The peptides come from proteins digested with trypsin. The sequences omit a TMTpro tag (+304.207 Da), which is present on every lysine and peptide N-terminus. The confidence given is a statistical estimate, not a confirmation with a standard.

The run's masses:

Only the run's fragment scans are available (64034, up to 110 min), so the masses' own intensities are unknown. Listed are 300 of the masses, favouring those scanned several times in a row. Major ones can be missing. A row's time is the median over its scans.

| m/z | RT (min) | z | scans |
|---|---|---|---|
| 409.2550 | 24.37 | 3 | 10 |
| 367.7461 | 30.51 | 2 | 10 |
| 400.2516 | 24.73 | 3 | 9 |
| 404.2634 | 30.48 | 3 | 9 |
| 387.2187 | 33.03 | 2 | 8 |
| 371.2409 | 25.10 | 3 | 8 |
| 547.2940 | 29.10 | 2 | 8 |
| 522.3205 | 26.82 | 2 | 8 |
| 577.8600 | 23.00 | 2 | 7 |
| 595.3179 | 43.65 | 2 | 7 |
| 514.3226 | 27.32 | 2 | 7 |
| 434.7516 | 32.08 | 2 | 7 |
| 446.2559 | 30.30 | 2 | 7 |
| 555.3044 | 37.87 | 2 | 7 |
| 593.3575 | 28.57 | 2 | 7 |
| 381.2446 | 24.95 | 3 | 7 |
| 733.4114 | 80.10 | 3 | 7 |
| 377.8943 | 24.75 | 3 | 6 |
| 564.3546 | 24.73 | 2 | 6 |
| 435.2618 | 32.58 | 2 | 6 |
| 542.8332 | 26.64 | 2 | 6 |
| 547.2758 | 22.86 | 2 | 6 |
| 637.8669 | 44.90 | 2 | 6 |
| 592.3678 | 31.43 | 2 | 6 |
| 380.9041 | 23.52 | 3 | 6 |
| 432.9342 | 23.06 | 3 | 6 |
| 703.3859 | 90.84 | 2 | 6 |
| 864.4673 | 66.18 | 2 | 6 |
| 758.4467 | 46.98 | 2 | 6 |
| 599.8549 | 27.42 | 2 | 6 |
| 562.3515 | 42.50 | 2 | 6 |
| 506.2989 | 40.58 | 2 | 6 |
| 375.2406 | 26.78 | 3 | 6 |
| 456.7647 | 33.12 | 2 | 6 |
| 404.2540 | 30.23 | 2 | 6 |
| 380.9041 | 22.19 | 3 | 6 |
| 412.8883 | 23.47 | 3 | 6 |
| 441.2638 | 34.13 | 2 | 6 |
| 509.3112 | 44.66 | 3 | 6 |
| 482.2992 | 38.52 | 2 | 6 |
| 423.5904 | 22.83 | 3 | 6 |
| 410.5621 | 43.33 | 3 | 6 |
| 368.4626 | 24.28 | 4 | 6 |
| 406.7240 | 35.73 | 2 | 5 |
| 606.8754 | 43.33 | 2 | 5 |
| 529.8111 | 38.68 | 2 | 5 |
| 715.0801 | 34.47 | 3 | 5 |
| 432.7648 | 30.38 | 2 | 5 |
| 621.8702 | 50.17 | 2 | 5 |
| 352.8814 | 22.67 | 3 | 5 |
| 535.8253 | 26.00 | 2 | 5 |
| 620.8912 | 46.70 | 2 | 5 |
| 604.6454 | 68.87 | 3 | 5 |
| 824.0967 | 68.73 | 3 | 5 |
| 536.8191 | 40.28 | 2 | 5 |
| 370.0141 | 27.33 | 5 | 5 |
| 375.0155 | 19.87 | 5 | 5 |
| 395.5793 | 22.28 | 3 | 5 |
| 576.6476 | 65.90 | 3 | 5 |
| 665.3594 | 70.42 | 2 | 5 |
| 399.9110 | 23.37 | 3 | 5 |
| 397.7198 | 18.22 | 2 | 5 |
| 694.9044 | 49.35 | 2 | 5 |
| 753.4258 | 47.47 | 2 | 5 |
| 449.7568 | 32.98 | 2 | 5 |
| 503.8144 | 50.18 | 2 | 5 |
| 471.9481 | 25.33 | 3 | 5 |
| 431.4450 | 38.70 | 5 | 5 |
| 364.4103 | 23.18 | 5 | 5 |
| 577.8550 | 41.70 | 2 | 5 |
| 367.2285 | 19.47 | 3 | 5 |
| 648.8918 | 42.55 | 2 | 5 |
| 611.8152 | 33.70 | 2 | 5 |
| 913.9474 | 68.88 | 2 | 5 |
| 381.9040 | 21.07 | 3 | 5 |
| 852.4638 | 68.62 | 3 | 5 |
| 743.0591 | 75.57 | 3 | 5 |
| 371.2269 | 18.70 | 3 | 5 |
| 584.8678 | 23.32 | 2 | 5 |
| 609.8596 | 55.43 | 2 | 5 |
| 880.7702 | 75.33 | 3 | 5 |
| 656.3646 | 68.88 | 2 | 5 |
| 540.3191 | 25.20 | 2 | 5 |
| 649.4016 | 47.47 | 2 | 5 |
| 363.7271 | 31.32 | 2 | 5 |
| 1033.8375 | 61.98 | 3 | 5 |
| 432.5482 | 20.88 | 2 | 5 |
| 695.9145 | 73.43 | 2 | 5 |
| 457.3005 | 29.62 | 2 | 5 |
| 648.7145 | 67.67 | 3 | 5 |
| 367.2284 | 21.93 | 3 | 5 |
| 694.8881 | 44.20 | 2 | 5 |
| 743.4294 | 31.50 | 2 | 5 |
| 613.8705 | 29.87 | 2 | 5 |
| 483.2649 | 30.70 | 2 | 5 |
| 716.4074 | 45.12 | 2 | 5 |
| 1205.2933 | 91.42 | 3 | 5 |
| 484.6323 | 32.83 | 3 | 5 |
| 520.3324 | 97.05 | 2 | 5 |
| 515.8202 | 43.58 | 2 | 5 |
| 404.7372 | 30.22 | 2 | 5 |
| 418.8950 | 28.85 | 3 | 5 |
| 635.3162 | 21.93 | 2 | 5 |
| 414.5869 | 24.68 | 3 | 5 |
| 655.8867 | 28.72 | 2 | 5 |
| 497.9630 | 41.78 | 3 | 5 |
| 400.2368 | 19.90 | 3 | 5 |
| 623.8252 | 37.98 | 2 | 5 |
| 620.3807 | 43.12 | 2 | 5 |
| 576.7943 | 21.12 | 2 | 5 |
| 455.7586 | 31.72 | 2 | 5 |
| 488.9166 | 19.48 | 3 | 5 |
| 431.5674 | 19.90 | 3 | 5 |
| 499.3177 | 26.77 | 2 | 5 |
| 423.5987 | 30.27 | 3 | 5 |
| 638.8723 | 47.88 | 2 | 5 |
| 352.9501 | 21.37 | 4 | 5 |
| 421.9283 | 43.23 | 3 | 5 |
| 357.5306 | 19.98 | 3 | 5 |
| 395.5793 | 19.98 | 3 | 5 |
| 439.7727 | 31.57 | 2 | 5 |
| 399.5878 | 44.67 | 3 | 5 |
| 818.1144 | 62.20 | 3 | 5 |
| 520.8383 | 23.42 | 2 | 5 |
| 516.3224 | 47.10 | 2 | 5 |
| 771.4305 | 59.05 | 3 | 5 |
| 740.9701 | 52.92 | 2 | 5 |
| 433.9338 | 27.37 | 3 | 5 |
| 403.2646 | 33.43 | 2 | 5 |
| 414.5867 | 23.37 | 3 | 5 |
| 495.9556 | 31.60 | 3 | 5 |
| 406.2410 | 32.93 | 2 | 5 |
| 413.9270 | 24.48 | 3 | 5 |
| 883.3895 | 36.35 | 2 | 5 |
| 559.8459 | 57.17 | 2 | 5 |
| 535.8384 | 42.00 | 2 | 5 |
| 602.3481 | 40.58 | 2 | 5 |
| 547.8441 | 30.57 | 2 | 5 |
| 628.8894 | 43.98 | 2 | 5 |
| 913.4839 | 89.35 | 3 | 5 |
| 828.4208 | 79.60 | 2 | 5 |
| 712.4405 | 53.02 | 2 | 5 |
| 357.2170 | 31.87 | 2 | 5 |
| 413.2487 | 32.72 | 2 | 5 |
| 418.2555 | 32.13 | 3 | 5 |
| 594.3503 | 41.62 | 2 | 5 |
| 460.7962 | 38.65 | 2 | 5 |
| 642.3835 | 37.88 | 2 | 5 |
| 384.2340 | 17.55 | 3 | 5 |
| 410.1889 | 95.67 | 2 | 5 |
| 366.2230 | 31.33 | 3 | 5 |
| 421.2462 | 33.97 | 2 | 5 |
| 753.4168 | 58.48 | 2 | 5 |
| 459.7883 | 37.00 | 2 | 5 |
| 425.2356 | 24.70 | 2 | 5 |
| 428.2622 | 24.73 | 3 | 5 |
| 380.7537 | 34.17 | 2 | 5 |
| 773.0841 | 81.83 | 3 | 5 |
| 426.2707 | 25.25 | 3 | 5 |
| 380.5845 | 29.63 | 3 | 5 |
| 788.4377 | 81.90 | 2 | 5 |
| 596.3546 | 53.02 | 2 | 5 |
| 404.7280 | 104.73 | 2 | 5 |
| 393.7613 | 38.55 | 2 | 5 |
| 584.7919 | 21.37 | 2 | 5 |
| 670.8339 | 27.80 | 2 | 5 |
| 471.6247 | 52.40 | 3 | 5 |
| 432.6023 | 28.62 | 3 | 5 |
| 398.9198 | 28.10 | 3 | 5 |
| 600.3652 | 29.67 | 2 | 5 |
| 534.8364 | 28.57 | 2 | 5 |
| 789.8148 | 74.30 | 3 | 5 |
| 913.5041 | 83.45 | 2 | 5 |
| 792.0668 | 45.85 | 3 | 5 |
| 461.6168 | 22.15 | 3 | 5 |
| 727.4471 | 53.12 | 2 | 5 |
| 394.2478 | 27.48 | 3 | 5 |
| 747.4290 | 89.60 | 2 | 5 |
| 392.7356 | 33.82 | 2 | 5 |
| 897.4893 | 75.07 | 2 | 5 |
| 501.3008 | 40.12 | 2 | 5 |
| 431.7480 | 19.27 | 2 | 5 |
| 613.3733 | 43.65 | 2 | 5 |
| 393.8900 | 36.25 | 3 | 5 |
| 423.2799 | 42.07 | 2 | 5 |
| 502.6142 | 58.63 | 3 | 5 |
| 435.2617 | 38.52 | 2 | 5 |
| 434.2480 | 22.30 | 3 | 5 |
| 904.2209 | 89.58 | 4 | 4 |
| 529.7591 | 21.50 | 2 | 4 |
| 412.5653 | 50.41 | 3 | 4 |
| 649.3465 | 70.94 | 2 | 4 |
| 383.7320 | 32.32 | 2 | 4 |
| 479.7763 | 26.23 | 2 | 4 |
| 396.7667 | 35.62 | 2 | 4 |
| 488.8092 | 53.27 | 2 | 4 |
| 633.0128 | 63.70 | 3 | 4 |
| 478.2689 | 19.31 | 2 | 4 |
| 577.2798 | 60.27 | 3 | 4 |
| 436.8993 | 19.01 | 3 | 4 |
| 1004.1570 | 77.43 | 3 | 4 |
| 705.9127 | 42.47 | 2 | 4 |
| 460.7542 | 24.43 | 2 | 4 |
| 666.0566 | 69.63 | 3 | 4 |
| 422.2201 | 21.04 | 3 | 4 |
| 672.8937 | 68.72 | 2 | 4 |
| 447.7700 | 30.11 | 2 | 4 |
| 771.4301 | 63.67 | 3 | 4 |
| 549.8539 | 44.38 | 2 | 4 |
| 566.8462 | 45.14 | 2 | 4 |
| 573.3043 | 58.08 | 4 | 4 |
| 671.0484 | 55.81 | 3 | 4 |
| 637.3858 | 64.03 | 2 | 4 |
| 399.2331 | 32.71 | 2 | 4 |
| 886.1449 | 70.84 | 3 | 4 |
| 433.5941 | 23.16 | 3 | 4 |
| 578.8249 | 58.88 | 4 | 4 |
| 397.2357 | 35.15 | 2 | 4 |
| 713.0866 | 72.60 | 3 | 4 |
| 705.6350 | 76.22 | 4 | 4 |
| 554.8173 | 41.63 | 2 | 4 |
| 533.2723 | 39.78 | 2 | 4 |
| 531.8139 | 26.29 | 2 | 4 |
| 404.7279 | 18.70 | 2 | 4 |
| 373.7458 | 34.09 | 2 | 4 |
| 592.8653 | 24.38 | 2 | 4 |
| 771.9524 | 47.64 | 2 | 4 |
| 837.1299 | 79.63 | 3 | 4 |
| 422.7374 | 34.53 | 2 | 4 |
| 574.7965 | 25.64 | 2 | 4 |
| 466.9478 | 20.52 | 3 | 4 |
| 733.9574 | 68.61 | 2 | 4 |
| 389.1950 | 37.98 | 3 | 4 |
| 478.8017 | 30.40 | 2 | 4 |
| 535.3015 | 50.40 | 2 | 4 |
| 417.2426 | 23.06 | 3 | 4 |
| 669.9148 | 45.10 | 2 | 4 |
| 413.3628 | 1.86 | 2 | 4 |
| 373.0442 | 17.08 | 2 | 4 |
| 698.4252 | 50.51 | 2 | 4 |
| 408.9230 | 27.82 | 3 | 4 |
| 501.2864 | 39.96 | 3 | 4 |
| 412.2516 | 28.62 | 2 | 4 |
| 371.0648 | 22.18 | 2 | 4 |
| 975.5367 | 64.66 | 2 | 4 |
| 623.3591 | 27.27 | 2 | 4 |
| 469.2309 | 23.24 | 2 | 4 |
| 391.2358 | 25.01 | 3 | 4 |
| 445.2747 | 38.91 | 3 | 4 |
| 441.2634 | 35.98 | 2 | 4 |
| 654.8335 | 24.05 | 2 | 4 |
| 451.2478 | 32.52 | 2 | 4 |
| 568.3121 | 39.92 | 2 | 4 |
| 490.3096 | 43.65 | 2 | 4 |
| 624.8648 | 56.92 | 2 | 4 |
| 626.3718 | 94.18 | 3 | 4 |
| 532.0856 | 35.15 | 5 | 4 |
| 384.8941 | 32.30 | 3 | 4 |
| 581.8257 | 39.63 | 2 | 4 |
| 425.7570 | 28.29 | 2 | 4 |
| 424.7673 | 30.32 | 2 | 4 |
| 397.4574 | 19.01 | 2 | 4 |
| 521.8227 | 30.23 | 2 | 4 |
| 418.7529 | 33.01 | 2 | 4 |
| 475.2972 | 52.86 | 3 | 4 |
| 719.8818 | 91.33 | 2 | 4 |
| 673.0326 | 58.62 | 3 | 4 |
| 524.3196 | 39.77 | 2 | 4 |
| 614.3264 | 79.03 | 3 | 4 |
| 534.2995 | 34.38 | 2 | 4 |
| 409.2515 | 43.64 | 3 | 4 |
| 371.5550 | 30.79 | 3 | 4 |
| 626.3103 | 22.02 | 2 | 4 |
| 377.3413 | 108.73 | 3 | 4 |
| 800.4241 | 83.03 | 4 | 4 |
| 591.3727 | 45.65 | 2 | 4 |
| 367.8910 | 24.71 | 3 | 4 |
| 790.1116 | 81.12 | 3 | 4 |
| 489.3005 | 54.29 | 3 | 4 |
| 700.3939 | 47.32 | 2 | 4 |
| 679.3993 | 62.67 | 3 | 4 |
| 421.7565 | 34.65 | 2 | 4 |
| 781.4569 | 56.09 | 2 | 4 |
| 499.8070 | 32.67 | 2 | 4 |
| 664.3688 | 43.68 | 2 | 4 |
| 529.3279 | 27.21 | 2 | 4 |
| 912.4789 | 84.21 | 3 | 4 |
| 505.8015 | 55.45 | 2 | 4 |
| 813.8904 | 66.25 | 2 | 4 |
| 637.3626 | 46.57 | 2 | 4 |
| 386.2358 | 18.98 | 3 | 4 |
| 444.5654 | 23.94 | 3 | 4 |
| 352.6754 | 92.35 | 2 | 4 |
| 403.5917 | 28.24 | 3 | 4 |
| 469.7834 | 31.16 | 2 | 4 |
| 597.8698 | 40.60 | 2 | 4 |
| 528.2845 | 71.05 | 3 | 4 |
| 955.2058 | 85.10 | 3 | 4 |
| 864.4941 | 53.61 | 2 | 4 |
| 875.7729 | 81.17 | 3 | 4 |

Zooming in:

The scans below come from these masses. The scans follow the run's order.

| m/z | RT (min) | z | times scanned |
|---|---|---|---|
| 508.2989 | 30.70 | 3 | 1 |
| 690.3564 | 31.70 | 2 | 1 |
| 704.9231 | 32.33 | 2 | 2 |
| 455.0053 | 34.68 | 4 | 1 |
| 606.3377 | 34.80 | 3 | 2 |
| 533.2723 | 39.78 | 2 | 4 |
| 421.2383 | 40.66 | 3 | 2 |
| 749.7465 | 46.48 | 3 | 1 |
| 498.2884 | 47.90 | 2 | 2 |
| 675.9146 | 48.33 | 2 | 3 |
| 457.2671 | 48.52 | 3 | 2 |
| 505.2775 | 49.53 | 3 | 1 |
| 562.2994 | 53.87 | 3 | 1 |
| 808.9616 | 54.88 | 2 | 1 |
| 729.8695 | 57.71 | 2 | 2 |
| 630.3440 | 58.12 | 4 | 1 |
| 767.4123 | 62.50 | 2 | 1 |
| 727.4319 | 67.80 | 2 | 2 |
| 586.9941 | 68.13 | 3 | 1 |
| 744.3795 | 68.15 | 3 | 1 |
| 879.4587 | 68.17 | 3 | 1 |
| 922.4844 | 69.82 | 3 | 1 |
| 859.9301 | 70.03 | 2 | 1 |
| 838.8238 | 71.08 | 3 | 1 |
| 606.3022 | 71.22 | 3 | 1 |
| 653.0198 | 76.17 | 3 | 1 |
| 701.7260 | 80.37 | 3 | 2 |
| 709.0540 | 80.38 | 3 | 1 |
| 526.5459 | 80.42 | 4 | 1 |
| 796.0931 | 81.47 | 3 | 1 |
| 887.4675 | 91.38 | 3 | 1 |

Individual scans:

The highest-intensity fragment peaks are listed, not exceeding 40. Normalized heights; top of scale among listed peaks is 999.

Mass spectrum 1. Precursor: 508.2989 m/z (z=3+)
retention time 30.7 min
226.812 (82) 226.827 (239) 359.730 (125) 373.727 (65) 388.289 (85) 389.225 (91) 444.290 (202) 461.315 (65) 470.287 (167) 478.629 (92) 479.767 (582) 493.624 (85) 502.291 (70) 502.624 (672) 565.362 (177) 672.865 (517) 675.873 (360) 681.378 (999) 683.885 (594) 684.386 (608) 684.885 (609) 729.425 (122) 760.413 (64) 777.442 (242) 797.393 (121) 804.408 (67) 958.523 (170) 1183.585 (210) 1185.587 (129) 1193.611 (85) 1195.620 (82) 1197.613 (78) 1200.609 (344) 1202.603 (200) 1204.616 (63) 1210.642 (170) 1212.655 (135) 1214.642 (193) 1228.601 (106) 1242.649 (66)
Ion assignments:
y2+ +KN	565.362
y4+ +PD	777.442
y4++	389.225
b1+ +R	461.315
b4++ +PST	373.727
b6+ +PD	958.523
b6++	479.767
y4-NH3+	760.413
b4-NH3+	729.425
p-H2O+++	502.291
p-NH3+++	502.624
Suggested sequence: RPSTPDKN, probability 0.90

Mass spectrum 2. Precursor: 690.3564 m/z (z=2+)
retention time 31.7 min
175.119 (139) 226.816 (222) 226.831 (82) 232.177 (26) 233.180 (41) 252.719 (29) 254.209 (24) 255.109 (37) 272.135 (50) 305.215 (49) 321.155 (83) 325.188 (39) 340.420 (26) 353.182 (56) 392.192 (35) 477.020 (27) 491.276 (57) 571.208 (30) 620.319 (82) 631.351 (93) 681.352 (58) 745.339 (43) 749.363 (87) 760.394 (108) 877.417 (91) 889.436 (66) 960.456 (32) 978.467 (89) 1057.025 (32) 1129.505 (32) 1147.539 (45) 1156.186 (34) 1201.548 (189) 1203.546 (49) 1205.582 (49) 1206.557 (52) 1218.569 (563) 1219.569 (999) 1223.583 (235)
Ion assignments:
y1+ +R	175.119
y5+	631.351
y6+ +E	760.394
y7+ +E	889.436
b2+ +GE	491.276
b3+ +E	620.319
b4+ +E	749.363
b5+ +Q	877.417
b6+ +T	978.467
b8+ +LN	1205.582
y2-NH3+	272.135
b6-H2O+	960.456
p-H2O++	681.352
whole tag	305.215
Suggested sequence: GEEEQTLNR, probability 0.99

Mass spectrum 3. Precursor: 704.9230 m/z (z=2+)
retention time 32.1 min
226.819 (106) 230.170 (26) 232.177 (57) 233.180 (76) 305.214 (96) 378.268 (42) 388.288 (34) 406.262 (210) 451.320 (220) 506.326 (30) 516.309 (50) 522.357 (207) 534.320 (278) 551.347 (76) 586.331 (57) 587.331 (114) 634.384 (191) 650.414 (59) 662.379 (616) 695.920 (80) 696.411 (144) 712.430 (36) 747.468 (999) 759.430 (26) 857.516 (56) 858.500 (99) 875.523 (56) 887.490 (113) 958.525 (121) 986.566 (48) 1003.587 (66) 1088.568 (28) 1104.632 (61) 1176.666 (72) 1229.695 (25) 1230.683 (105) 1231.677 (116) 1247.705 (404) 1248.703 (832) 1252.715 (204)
Ion assignments:
y1+ +K	451.320
y2+ +A	522.357
y3+ +Q	650.414
y4+ +P	747.468
y5+ +Q	875.523
y6+ +Q	1003.587
b1+ +T	406.262
b2+ +Q	534.320
b3+ +Q	662.379
b4+ +P	759.430
b5+ +Q	887.490
b6+ +A	958.525
y5-NH3+	858.500
y6-NH3+	986.566
b2-H2O+	516.309
a1+	378.268
a2+	506.326
a3+	634.384
p-H2O++	695.920
p-NH3++	696.411
whole tag	305.214
Suggested sequence: TQQPQAK, probability 0.99

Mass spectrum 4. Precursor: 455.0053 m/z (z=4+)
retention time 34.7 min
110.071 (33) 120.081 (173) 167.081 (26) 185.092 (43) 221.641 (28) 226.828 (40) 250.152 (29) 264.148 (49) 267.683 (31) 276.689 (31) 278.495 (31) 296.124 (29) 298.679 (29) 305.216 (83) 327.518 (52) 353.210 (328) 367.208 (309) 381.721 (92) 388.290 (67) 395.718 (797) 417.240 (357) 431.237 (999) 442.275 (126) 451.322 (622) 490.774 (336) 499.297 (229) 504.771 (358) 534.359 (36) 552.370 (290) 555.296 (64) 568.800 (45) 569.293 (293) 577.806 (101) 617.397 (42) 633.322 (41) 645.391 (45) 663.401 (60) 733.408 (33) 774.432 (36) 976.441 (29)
Ion assignments:
y1+ +K	451.322
y2+ +T	552.370
y2++	276.689
b1+ +H	442.275
b1++	221.641
b2+ +G	499.297
b2++	250.152
b3++ +P	298.679
b4+ +H	733.408
b4++	367.208
b5++ +G	395.718
b5+++	264.148
b6++ +A	431.237
b7++ +F	504.771
b8++ +E	569.293
b9++ +Q	633.322
y2-H2O+	534.359
y2-H2O++	267.683
y3-NH3+	663.401
immonium H	110.071
immonium F	120.081
whole tag	305.216
Suggested sequence: HGPHGAFEQTK, probability 0.99

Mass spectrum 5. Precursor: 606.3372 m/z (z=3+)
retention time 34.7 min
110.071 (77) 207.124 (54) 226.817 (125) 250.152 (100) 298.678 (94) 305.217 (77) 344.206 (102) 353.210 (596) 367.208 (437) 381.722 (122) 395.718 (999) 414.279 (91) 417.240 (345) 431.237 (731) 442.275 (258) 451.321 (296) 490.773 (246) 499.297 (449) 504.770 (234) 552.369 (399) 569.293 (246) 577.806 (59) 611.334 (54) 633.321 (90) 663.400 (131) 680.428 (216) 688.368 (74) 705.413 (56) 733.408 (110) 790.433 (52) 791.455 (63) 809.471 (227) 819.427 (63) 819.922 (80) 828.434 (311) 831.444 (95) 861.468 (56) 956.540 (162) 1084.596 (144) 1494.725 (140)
Same neutral mass as scan 4, at another charge and at about the same time. Recurring here: scan 4's b4++, b5++, b6++, b7++, b8++, b9++, y1+ and y2+.
Ion assignments:
y1+ +K	451.321
y2+ +T	552.369
y3+ +Q	680.428
y4+ +E	809.471
y5+ +F	956.540
y7+ +GA	1084.596
y8++ +H	611.334
y10++ +GP	688.368
b1+ +H	442.275
b2+ +G	499.297
b2++	250.152
b3++ +P	298.678
b4+ +H	733.408
b4++	367.208
b5+ +G	790.433
b5++	395.718
b6+ +A	861.468
b6++	431.237
b7++ +F	504.770
b8++ +E	569.293
b9++ +Q	633.321
y3-NH3+	663.400
y4-H2O+	791.455
a1+	414.279
a4+	705.413
immonium H	110.071
whole tag	305.217
Suggested sequence: HGPHGAFEQTK, probability 0.99

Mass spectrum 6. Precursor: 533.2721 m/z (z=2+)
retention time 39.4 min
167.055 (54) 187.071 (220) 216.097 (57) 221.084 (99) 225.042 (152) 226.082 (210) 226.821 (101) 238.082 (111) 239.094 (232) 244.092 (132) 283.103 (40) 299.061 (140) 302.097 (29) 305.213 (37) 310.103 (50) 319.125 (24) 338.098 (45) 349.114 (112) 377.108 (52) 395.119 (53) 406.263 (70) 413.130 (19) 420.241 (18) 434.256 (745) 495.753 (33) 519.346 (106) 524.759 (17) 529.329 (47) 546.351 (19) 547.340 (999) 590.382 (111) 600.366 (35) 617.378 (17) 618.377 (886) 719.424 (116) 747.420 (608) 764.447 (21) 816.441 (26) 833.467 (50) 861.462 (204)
Ion assignments:
y3+ +NEG	319.125
b1+ +E	434.256
b2+ +L	547.340
b3+ +A	618.377
b4+ +E	747.420
b5+ +N	861.462
y2-H2O+	187.071
y3-NH3+	302.097
b2-H2O+	529.329
b3-H2O+	600.366
a1+	406.263
a2+	519.346
a3+	590.382
a4+	719.424
a5+	833.467
p-NH3++	524.759
int EN-CO	216.097
int EN-H2O	226.082
int EN	244.092
whole tag	305.213
Suggested sequence: ELAENEG, probability 0.65; else something else, probability 0.35

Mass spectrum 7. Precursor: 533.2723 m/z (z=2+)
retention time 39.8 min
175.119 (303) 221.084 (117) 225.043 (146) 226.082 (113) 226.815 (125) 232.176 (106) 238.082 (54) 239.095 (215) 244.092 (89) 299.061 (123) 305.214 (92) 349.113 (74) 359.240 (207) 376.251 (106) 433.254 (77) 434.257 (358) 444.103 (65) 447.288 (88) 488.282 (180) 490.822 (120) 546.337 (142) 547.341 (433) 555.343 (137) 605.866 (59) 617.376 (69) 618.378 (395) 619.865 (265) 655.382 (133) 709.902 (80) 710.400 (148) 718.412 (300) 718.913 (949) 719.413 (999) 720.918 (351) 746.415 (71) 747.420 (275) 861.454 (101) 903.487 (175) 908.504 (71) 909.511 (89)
Ion assignments:
b1+ +E	434.257
b2+ +L	547.341
b3+ +A	618.378
b4+ +E	747.420
whole tag	305.214
Suggested sequence: ELAENEG, probability 0.60; else something else, probability 0.40

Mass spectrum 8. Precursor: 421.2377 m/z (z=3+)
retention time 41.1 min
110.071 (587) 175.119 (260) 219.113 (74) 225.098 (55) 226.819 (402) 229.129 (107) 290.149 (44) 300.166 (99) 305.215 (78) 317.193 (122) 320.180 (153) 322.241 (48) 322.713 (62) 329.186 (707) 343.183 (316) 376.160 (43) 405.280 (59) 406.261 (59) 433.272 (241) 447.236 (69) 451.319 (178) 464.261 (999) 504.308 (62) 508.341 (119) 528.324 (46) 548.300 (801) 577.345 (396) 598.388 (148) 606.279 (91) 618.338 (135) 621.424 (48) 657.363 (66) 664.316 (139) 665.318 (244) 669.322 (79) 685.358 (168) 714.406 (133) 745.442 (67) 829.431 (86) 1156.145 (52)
Ion assignments:
y1+ +R	175.119
y3+ +AA	317.193
y4+ +F	464.261
y5+ +I	577.345
y6+ +H	714.406
y7+ +D	829.431
b1+ +Q	433.272
b2+ +D	548.300
b3+ +H	685.358
b3++	343.183
y2-NH3+	229.129
y3-NH3+	300.166
y4-NH3+	447.236
a1+	405.280
a3+	657.363
int FA	219.113
int FAA	290.149
immonium H	110.071
whole tag	305.215
Suggested sequence: QDHIFAAR, probability 0.99

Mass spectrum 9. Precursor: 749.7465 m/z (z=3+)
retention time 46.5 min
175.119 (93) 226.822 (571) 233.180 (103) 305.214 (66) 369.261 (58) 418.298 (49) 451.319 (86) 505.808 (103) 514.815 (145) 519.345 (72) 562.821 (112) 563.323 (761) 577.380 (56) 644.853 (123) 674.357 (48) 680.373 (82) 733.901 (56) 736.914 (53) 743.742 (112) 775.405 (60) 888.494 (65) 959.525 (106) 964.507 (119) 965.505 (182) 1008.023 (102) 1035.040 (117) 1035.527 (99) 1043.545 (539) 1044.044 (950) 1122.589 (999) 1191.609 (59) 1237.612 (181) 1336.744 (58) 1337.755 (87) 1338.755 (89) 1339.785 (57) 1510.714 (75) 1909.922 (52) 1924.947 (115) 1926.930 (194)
Ion assignments:
y1+ +R	175.119
y6+	674.357
y7+ +T	775.405
y8+ +L	888.494
y9+ +A	959.525
y10+ +Y	1122.589
y11+ +N[Deamidated]	1237.612
y14+ +GSE	1510.714
b1++ +K	369.261
b4++ +GSE	505.808
b5++ +N[Deamidated]	563.323
b6++ +Y	644.853
b7++ +A	680.373
b8++ +L	736.914
p-H2O+++	743.742
whole tag	305.214
Suggested sequence: KGSEN[Deamidated]YALTTNQGVR, probability 0.99

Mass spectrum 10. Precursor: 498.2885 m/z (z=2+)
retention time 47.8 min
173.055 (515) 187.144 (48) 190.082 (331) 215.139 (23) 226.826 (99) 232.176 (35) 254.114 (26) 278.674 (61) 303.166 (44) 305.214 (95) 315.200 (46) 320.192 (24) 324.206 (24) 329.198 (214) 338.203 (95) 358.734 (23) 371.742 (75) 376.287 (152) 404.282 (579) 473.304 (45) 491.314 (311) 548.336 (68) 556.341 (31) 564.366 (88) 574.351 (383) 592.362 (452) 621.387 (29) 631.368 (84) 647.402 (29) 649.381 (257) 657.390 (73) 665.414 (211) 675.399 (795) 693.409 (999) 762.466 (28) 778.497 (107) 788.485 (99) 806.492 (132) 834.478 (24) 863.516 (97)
Ion assignments:
y2+ +GN	190.082
y3+ +L	303.166
b1+ +V	404.282
b2+ +S	491.314
b3+ +T	592.362
b4+ +T	693.409
b5+ +L	806.492
b6+ +G	863.516
y2-NH3+	173.055
b2-H2O+	473.304
b3-H2O+	574.351
b4-H2O+	675.399
b5-H2O+	788.485
a1+	376.287
a3+	564.366
a4+	665.414
a5+	778.497
int TL-CO	187.144
int TL	215.139
whole tag	305.214
Suggested sequence: VSTTLGN, probability 0.99

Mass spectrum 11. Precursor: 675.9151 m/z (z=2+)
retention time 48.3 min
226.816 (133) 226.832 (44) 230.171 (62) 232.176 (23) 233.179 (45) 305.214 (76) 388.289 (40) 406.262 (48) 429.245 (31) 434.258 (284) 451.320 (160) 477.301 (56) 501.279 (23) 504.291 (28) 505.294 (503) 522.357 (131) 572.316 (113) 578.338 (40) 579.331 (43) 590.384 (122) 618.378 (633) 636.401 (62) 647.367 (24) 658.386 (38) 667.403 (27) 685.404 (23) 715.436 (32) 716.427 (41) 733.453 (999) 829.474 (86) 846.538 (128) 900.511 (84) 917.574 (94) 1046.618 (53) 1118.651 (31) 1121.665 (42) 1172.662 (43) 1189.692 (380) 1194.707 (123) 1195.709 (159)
Ion assignments:
y1+ +K	451.320
y2+ +A	522.357
y3+ +N	636.401
y4+ +P	733.453
y5+ +L	846.538
y6+ +A	917.574
b1+ +E	434.258
b2+ +A	505.294
b3+ +L	618.378
b4+ +P	715.436
b5+ +N	829.474
b6+ +A	900.511
y4-NH3+	716.427
a1+	406.262
a2+	477.301
a3+	590.384
p-NH3++	667.403
whole tag	305.214
Suggested sequence: EALPNAK, probability 0.99

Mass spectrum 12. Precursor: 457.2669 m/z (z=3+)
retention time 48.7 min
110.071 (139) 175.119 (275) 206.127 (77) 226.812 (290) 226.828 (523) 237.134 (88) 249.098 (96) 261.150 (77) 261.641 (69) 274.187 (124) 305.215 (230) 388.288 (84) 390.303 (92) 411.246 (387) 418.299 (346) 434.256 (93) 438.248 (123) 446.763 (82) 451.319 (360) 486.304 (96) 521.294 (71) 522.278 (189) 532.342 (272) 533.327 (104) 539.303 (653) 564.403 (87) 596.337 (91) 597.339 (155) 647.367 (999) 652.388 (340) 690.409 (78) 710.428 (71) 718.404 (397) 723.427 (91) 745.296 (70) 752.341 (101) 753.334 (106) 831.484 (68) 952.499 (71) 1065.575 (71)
Ion assignments:
y1+ +R	175.119
y2+ +V	274.187
y3+ +H	411.246
y3++	206.127
y4+ +Q	539.303
y5+ +I	652.388
y6+ +A	723.427
y8+ +ND	952.499
b1+ +I	418.299
b2+ +N	532.342
b3+ +D	647.367
b4+ +A	718.404
b5+ +I	831.484
y4-H2O+	521.294
y4-NH3+	522.278
y4-NH3++	261.641
a1+	390.303
a4+	690.409
int HV	237.134
immonium H	110.071
whole tag	305.215
Suggested sequence: INDAIQHVR, probability 0.99

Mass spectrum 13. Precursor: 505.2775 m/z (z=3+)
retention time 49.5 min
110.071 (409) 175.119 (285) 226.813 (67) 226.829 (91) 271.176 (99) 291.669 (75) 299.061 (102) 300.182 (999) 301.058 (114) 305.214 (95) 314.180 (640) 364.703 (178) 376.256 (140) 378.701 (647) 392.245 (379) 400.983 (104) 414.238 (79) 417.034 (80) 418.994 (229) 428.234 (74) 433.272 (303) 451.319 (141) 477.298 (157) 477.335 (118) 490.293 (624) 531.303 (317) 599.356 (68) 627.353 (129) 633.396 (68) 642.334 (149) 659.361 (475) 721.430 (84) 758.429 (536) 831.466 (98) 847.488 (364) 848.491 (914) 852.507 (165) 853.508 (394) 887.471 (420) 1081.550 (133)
Ion assignments:
y1+ +R	175.119
y4+ +GWL	531.303
y5+ +Q	659.361
y6+ +V	758.429
y7+ +E	887.471
y9+ +GH	1081.550
b1+ +Q	433.272
b2+ +G	490.293
b3+ +H	627.353
b3++	314.180
b4++ +E	378.701
b5++ +V	428.234
y2-NH3+	271.176
y5-NH3+	642.334
a3+	599.356
immonium H	110.071
whole tag	305.214
Suggested sequence: QGHEVQGWLR, probability 0.99

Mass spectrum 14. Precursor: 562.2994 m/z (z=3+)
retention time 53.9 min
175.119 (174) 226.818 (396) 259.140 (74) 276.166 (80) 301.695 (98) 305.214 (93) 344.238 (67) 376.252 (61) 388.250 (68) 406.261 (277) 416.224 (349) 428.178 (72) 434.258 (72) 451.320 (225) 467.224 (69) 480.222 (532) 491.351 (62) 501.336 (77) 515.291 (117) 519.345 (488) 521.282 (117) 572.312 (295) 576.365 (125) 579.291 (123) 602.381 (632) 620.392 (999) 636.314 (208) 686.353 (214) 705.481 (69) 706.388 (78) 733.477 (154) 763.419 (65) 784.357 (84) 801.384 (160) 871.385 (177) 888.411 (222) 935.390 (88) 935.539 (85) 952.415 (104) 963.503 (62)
Ion assignments:
y1+ +R	175.119
y2+ +T	276.166
y4+ +GM[Oxidation]	480.222
y5+ +V	579.291
y6+ +G	636.314
y9+ +SDN	952.415
b1+ +T	406.261
b2+ +L	519.345
b3+ +T	620.392
b4+ +I	733.477
b6+ +SD	935.539
y2-NH3+	259.140
y4-CH4SO+	416.224
y5-CH4SO+	515.291
y6-CH4SO+	572.312
y7-CH4SO+	686.353
y8-CH4SO+	801.384
y9-CH4SO+	888.411
y9-NH3+	935.390
b2-H2O+	501.336
b3-H2O+	602.381
a2+	491.351
a4+	705.481
whole tag	305.214
Suggested sequence: TLTISDNGVGM[Oxidation]TR, probability 0.99

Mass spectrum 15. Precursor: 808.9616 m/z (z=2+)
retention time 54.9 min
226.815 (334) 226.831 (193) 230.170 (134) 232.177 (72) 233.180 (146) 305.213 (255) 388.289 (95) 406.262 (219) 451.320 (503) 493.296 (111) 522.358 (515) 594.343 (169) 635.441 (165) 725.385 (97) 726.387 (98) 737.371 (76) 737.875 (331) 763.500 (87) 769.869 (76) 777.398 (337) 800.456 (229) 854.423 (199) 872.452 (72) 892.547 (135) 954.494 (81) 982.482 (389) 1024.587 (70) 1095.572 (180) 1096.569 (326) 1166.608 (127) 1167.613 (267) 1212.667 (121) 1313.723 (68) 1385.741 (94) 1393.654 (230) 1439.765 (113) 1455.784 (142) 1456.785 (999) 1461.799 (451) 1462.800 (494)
Ion assignments:
y1+ +K	451.320
y2+ +A	522.358
y3+ +I	635.441
y4+ +Q	763.500
y5+ +E	892.547
b1+ +T	406.262
b2+ +S	493.296
b3+ +T	594.343
b4+ +M	725.385
b5+ +E	854.423
b6+ +Q	982.482
b7+ +I	1095.572
b8+ +A	1166.608
a6+	954.494
p-NH3++	800.456
whole tag	305.213
Suggested sequence: TSTMEQIAK, probability 0.99

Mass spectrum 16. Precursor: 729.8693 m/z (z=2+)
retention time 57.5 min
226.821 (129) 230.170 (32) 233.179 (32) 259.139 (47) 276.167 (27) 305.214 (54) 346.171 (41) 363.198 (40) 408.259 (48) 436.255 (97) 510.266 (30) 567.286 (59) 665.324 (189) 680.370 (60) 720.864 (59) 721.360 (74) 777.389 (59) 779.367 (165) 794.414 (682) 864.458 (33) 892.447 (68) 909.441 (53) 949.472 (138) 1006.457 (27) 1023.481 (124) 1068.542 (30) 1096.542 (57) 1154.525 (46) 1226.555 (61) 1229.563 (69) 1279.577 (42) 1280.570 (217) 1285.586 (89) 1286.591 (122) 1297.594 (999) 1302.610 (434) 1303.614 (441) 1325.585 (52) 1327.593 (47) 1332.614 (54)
Ion assignments:
y2+ +TR	276.167
y3+ +S	363.198
y4+ +F	510.266
y5+ +G	567.286
y6+ +L	680.370
y7+ +N	794.414
y8+ +D	909.441
y9+ +N	1023.481
b1+ +M	436.255
b3+ +ND	665.324
b4+ +N	779.367
b5+ +L	892.447
b6+ +G	949.472
b7+ +F	1096.542
y2-NH3+	259.139
y3-NH3+	346.171
y7-NH3+	777.389
y9-NH3+	1006.457
a1+	408.259
a5+	864.458
a7+	1068.542
p-H2O++	720.864
p-NH3++	721.360
whole tag	305.214
Suggested sequence: MNDNLGFSTR, probability 0.99

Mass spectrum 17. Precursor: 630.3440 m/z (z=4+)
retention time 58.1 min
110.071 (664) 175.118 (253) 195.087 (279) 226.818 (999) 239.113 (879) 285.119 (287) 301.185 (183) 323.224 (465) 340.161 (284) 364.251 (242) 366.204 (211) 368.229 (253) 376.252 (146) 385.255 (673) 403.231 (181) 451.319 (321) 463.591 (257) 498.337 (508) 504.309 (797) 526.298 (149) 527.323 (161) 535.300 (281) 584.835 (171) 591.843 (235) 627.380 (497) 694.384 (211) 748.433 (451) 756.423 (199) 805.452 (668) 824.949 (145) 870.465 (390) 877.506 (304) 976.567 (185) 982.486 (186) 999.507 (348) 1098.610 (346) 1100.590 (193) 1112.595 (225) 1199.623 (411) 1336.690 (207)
Ion assignments:
y1+ +R	175.118
y3+ +PL	385.255
y4+ +L	498.337
y5+ +E	627.380
y6+ +E	756.423
y7+ +N	870.465
y8+ +E	999.507
y9+ +L	1112.595
y10+ +S	1199.623
y11+ +H	1336.690
b4++	366.204
b7++ +PIQ	535.300
b8++ +I	591.843
b12++	824.949
y3-NH3+	368.229
y8-NH3+	982.486
b7-H2O++	526.298
int HT	239.113
immonium H	110.071
Suggested sequence: THTSPIQIHSLENEELPLR, probability 0.99

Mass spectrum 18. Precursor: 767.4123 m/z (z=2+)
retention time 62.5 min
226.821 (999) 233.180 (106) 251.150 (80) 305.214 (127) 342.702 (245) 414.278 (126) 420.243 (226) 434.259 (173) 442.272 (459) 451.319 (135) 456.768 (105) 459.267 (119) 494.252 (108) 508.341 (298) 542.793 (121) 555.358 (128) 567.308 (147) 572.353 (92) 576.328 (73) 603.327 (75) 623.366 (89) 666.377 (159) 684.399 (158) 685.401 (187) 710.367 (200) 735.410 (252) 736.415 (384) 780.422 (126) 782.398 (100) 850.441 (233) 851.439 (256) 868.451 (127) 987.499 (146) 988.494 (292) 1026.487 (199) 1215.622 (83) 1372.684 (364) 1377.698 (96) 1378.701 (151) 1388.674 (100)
Ion assignments:
y1+ +K	451.319
y2+ +G	508.341
y3+ +D	623.366
y5+ +NM	868.451
b1+ +D	420.243
b2+ +F	567.308
b3+ +V	666.377
b4+ +N	780.422
b6+ +MD	1026.487
y5-H2O+	850.441
whole tag	305.214
Suggested sequence: DFVNMDGK, probability 0.99
Likely also present: HIEINGDNLHDYLGVQR [z=3] - y4+ 459.267, b2+ 555.358, y5+ 572.353, b3+ 684.399, y6+ 735.410, y8+ 987.499

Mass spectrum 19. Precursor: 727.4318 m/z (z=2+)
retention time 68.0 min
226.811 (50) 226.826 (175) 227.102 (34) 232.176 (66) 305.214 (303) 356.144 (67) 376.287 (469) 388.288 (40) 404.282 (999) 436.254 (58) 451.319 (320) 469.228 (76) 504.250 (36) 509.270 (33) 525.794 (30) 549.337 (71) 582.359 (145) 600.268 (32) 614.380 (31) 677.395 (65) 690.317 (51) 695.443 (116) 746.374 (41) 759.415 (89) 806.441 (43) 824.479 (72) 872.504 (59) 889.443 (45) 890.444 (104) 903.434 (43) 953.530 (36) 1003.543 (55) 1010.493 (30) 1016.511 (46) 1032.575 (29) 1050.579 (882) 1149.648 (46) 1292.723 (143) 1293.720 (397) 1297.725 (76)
Ion assignments:
y1+ +K	451.319
y2+ +M	582.359
y3+ +L	695.443
y4+ +E	824.479
y5+ +E	953.530
y6+ +P	1050.579
y6++	525.794
b1+ +V	404.282
b4+ +PEE	759.415
b5+ +L	872.504
b6+ +M	1003.543
y6-H2O+	1032.575
a1+	376.287
int PE	227.102
int PEE	356.144
int PEEL	469.228
int PEELM	600.268
whole tag	305.214
Suggested sequence: VPEELMK, probability 0.99
Likely also present: MIQEQTMLNVADNSGAR [z=3] - y5+ 504.250, b2+ 549.337, b3+ 677.395, y7+ 690.317, b4+ 806.441, y10+ 1016.511

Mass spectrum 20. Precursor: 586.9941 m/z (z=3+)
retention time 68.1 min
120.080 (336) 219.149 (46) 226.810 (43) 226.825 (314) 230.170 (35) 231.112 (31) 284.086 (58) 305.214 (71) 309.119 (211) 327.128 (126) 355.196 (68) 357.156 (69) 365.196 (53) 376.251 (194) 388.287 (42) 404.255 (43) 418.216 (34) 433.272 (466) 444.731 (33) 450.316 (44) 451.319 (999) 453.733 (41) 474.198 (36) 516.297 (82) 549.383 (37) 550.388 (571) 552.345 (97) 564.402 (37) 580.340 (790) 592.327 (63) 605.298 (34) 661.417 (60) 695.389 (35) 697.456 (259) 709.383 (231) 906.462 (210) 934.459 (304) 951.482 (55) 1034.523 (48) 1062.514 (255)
Ion assignments:
y1+ +K	451.319
y2+ +V	550.388
y3+ +F	697.456
b1+ +A	376.251
b2+ +G	433.272
b3+ +F	580.340
b4+ +E	709.383
b7+ +N[Ammonia-loss]GA	934.459
b8+ +Q	1062.514
a3+	552.345
a7+	906.462
a8+	1034.523
int EN[Ammonia-loss]G	284.086
immonium F	120.080
whole tag	305.214
Suggested sequence: AGFEN[Ammonia-loss]GAQFVK, probability 0.50; else AGFENGAQ[Ammonia-loss]FVK, probability 0.25; else something else, probability 0.25
Same sequence; the site is what is uncertain.

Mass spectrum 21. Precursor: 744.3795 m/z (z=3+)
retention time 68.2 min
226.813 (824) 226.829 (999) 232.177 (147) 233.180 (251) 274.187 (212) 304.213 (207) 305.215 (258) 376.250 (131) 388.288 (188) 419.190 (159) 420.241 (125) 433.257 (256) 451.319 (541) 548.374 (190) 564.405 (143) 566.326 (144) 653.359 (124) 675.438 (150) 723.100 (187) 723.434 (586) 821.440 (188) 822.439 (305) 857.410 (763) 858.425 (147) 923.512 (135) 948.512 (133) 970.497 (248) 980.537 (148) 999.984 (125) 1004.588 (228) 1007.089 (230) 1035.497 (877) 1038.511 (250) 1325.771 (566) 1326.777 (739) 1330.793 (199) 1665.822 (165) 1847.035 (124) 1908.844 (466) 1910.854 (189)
Ion assignments:
y2++ +KR	304.213
y4++ +EE	433.257
y5+ +D	980.537
y10+	1665.822
b2+ +FN	566.326
b4+ +YE	858.425
whole tag	305.215
Suggested sequence: FNYEMYVDEEKR, probability 0.90

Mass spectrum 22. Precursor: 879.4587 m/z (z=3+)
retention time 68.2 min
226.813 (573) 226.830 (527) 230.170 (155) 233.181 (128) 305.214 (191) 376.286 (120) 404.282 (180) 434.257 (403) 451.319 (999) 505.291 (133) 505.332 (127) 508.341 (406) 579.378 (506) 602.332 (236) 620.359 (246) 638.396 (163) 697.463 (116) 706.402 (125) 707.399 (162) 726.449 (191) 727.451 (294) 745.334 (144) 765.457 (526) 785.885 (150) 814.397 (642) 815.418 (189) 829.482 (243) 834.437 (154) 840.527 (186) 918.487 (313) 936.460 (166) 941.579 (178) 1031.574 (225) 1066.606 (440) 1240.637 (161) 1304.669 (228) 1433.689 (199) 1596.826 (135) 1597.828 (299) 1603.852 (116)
Ion assignments:
y1+ +K	451.319
y2+ +Q	579.378
y3+ +W	765.457
y5++ +MI	505.291
y6+ +G	1066.606
y7++ +H	602.332
b1+ +V	404.282
b2+ +T	505.332
b3+ +D	620.359
b4+ +S	707.399
b7+ +GPG	918.487
b8+ +I	1031.574
b11+ +SAD	1304.669
b12+ +E	1433.689
b13++ +H	785.885
b14++ +G	814.397
b16++ +MI	936.460
a1+	376.286
whole tag	305.214
Suggested sequence: VTDSGPGISADEHGMIWQK, probability 0.99

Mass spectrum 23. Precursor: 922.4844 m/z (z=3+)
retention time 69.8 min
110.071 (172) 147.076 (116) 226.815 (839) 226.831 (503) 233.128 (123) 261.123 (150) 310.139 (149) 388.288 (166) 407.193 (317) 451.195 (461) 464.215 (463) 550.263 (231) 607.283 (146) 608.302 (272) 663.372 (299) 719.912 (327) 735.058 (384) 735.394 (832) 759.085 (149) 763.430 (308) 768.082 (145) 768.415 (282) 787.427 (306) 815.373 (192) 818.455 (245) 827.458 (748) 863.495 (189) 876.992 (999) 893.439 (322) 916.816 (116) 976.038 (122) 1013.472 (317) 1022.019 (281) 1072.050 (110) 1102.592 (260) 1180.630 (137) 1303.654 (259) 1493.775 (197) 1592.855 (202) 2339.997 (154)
Ion assignments:
y1+ +Q	147.076
y2+ +Y	310.139
y3+ +P	407.193
y4+ +G	464.215
y7+ +HDV	815.373
y9+ +PT	1013.472
b3+ +GMD	608.302
b6+ +VAD	893.439
b7++ +K	663.372
b8++ +I	719.912
b9++ +S	763.430
b10++ +Q	827.458
b11++ +V	876.992
b13++ +PT	976.038
b10-H2O++	818.455
p-NH3+++	916.816
int PY-CO	233.128
int PY	261.123
int PTHD	451.195
int PTHDV	550.263
int PTHDVG	607.283
immonium H	110.071
Suggested sequence: GMDVADKISQVPTHDVGPYQ, probability 0.99

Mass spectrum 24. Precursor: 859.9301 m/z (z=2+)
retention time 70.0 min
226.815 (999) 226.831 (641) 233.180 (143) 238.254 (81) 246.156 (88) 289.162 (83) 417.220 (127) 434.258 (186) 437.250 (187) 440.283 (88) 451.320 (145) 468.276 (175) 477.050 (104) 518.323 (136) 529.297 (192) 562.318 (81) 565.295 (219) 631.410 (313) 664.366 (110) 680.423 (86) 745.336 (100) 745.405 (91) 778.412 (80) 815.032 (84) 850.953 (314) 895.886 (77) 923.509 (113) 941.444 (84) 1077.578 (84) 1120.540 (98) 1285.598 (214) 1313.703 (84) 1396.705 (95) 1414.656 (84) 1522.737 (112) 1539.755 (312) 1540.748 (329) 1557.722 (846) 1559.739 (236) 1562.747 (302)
Ion assignments:
y2+ +NR	289.162
y3+ +Q	417.220
y7+	941.444
y10+ +MVN	1285.598
b1+ +E	434.258
b2+ +M	565.295
b3+ +V	664.366
b4+ +N	778.412
Suggested sequence: EMVNFTFEQNR, probability 0.90

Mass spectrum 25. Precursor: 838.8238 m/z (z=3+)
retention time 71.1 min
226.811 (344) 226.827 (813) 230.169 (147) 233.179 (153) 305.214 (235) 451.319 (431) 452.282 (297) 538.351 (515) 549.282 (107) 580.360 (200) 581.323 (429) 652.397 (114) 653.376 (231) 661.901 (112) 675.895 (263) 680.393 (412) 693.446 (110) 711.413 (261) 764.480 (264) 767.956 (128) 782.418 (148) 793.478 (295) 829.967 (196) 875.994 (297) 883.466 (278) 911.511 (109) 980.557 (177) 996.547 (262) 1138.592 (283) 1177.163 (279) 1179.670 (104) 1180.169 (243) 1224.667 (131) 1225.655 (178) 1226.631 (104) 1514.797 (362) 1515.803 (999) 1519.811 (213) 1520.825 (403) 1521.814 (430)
Ion assignments:
y1+ +K	451.319
y2+ +E	580.360
y3+ +L	693.446
y4+ +A	764.480
y6+ +TD	980.557
b2+ +ED	549.282
b7++	675.895
b8++ +A	711.413
b9++ +L	767.956
b11++ +TD	875.994
b12++ +A	911.511
whole tag	305.214
Suggested sequence: EDKLQGAALTDALEK, probability 0.99
Likely also present: FEVLTEDSK [z=2] - y2+ 538.351, b2+ 581.323, y3+ 653.376, b3+ 680.393, y4+ 782.418, b4+ 793.478, y5+ 883.466, y6+ 996.547, b7+ 1138.592, y8+ 1224.667

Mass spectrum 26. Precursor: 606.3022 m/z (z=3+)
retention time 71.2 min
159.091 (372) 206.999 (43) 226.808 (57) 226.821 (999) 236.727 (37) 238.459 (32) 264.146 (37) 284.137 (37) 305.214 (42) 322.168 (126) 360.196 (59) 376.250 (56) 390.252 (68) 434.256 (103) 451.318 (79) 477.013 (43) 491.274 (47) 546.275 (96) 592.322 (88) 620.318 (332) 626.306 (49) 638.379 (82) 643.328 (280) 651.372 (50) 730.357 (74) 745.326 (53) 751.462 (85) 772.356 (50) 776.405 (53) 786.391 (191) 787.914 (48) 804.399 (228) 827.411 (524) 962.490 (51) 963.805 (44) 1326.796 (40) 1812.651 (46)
Ion assignments:
y4+	360.196
y5+ +W	546.275
y6+ +P	643.328
y6++	322.168
y7+ +S	730.357
y8+ +P	827.411
b1+ +E	434.256
b2+ +G	491.274
b3+ +E	620.318
b5+ +PS	804.399
y6-NH3+	626.306
b5-H2O+	786.391
a3+	592.322
a5+	776.405
int WP	284.137
immonium W	159.091
whole tag	305.214
Suggested sequence: EGEPSWPSPWGAGR, probability 0.99

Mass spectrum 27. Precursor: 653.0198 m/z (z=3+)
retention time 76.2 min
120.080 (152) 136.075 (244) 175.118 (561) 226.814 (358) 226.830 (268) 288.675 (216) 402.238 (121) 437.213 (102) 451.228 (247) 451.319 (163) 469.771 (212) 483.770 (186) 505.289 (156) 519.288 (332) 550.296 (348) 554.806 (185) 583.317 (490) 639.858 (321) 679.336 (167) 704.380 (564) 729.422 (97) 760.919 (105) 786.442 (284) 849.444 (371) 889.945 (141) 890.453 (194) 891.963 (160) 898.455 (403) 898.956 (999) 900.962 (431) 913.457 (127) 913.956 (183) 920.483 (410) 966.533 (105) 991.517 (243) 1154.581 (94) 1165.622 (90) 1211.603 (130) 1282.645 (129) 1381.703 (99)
Ion assignments:
y1+ +R	175.118
y3+ +FD	437.213
y4+ +L	550.296
y5+ +E	679.336
y7+ +GL	849.444
y8+ +A	920.483
y9+ +A	991.517
y10+ +Y	1154.581
y11+ +G	1211.603
y12+ +A	1282.645
y13+ +V	1381.703
b2++ +RD	288.675
b5++ +VAG	402.238
b6+ +Y	966.533
b6++	483.770
b7++ +A	519.288
b8++ +A	554.806
b9+ +G	1165.622
b9++	583.317
b10++ +L	639.858
b11++ +E	704.380
b12++ +L	760.919
b14++ +FD	891.963
b4-NH3+	729.422
b5-NH3+	786.442
immonium F	120.080
immonium Y	136.075
Suggested sequence: RDVAGYAAGLELFDR, probability 0.99

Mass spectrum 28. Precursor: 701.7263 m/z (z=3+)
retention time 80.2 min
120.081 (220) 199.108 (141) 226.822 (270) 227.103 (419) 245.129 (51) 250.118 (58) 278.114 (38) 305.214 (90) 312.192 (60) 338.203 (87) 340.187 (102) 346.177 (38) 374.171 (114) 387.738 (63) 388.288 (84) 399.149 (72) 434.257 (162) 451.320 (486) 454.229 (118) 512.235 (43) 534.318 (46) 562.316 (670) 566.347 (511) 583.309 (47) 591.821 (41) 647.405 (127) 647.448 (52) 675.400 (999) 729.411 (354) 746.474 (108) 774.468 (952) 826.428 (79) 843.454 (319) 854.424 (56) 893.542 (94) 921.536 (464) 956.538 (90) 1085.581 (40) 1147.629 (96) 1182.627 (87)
Ion assignments:
y1+ +K	451.320
y2+ +D	566.347
y3+ +Y	729.411
y4+ +N	843.454
y5+ +I	956.538
y6+ +E	1085.581
y7+ +P	1182.627
y7++	591.821
b1+ +E	434.257
b2+ +Q	562.316
b3+ +I	675.400
b4+ +V	774.468
b5+ +F	921.536
b7+ +PE	1147.629
y4-NH3+	826.428
y7-NH3++	583.309
a2+	534.318
a3+	647.405
a4+	746.474
a5+	893.542
int PE-CO	199.108
int PE	227.103
int FP	245.129
int NY-CO	250.118
int NY	278.114
int PEI	340.187
int FPE	374.171
int PEIN	454.229
immonium F	120.081
whole tag	305.214
Suggested sequence: EQIVFPEINYDK, probability 0.99

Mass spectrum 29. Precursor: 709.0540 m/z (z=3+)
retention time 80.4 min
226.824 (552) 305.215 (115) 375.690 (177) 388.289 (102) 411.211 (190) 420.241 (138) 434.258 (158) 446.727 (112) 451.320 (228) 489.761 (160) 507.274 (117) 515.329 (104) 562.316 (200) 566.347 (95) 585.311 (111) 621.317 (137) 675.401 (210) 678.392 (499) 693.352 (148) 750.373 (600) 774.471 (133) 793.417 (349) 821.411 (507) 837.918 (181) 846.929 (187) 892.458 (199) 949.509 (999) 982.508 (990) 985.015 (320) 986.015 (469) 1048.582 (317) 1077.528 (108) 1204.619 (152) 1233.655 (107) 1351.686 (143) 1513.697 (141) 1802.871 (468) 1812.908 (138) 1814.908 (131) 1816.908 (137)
Ion assignments:
y1+ +K	451.320
y2+ +D	566.347
y7+	1204.619
y8+ +F	1351.686
b1+ +E	434.258
b2+ +Q	562.316
b3+ +I	675.401
b4+ +V	774.471
whole tag	305.215
Suggested sequence: EQIVFPEINYDK and a sodium ion in place of a proton (+21.982 Da), position not fixed by the fragments, probability 0.40; else something else, probability 0.60

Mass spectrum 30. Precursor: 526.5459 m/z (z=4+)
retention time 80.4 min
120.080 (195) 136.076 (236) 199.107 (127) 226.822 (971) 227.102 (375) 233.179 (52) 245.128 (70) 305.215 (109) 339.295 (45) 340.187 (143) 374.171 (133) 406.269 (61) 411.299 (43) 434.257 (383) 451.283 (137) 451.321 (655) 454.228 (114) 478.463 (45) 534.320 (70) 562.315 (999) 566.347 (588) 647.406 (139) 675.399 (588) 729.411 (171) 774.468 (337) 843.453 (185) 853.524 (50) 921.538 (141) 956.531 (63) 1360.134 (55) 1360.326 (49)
The same neutral mass as scan 28, in a different charge state and at about the same time. Recurring here: that scan's b3+, b4+, b5+, y1+, y2+, y3+, y4+ and y5+.
Ion assignments:
y1+ +K	451.321
y2+ +D	566.347
y3+ +Y	729.411
y4+ +N	843.453
y5+ +I	956.531
b1+ +E	434.257
b2+ +Q	562.315
b3+ +I	675.399
b4+ +V	774.468
b5+ +F	921.538
a2+	534.320
a3+	647.406
int PE-CO	199.107
int PE	227.102
int FP	245.128
int PEI	340.187
int FPE	374.171
int PEIN	454.228
immonium F	120.080
immonium Y	136.076
whole tag	305.215
Suggested sequence: EQIVFPEINYDK, probability 0.99

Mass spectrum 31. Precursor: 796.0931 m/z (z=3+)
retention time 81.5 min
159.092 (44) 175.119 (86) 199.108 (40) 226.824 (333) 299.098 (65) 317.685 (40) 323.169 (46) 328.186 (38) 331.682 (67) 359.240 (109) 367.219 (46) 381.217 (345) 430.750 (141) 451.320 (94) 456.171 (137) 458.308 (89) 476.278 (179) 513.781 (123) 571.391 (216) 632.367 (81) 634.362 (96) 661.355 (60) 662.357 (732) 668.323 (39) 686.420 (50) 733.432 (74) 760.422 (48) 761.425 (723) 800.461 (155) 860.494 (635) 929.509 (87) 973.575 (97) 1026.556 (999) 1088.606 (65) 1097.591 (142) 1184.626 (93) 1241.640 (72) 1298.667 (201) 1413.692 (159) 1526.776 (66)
Ion assignments:
y1+ +R	175.119
y3+ +AI	359.240
y4+ +V	458.308
y5+ +I	571.391
y6+ +D	686.420
y7+ +N	800.461
y8+ +E	929.509
y9+ +P	1026.556
y9++	513.781
y10+ +A	1097.591
y11+ +S	1184.626
y12+ +G	1241.640
y13+ +G	1298.667
y14+ +D	1413.692
y15+ +I	1526.776
b2+ +GN	476.278
b3+ +W	662.357
b4+ +V	761.425
b5+ +V	860.494
b6+ +I	973.575
b7+ +D	1088.606
a3+	634.362
a4+	733.432
int VID	328.186
int PEND	456.171
int PENDIV	668.323
immonium W	159.092
Suggested sequence: GNWVVIDGGSAPENDIVAIR, probability 0.99

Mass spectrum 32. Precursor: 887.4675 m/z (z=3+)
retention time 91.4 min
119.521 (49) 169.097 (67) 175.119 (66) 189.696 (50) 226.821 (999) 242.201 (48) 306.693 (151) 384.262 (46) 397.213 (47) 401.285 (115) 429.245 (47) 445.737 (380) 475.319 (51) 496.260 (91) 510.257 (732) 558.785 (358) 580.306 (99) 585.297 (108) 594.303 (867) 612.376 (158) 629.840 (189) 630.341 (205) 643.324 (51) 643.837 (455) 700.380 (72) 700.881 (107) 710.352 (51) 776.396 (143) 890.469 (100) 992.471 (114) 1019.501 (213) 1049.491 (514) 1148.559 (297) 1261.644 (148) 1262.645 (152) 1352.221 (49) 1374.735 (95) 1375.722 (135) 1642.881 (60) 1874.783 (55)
Ion assignments:
y1+ +R	175.119
y3+ +LL	401.285
y6+ +MED	776.396
y8+ +TD	992.471
y9+ +G	1049.491
y10+ +V	1148.559
y11+ +L	1261.644
y12+ +L	1374.735
b2+ +IG	475.319
b3+ +H	612.376
b3++	306.693
b5+ +YD	890.469
b5++	445.737
b6+ +E	1019.501
b6++	510.257
b7++ +P	558.785
b8++ +A	594.303
b9++ +V	643.837
b10++ +L	700.380
y3-NH3+	384.262
b8-H2O++	585.297
int PA	169.097
b10++ isotope	700.881
y11+ isotope	1262.645
Suggested sequence: IGHYDEPAVLLVGTDMEDLLR, probability 0.99

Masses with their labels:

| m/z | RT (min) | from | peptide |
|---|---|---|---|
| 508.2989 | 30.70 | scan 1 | RPSTPDKN |
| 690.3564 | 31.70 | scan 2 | GEEEQTLNR |
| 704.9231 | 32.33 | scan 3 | TQQPQAK |
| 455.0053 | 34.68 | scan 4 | HGPHGAFEQTK |
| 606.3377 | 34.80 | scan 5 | HGPHGAFEQTK |
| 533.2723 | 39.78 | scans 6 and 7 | ELAENEG (uncertain) |
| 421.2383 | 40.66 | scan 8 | QDHIFAAR |
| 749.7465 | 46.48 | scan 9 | KGSEN[Deamidated]YALTTNQGVR |
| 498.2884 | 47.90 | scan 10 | VSTTLGN |
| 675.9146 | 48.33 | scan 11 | EALPNAK |
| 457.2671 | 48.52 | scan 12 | INDAIQHVR |
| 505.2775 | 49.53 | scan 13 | QGHEVQGWLR |
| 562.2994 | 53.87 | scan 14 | TLTISDNGVGM[Oxidation]TR |
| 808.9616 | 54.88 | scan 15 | TSTMEQIAK |
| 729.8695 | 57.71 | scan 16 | MNDNLGFSTR |
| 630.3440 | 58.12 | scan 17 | THTSPIQIHSLENEELPLR |
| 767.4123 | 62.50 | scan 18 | DFVNMDGK |
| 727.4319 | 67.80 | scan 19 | VPEELMK |
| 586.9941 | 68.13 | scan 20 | AGFEN[Ammonia-loss]GAQFVK (only a guess) |
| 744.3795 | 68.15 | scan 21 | FNYEMYVDEEKR |
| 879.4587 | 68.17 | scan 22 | VTDSGPGISADEHGMIWQK |
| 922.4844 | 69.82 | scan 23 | GMDVADKISQVPTHDVGPYQ |
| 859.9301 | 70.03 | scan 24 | EMVNFTFEQNR |
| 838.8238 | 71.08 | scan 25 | EDKLQGAALTDALEK |
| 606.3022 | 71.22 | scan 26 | EGEPSWPSPWGAGR |
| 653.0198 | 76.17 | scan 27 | RDVAGYAAGLELFDR |
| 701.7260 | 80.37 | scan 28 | EQIVFPEINYDK |
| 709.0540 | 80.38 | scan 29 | EQIVFPEINYDK with a sodium ion in place of a proton (+21.982 Da) (unlocalised) (only a guess) |
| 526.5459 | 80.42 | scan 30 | EQIVFPEINYDK |
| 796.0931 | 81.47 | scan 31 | GNWVVIDGGSAPENDIVAIR |
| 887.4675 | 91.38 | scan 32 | IGHYDEPAVLLVGTDMEDLLR |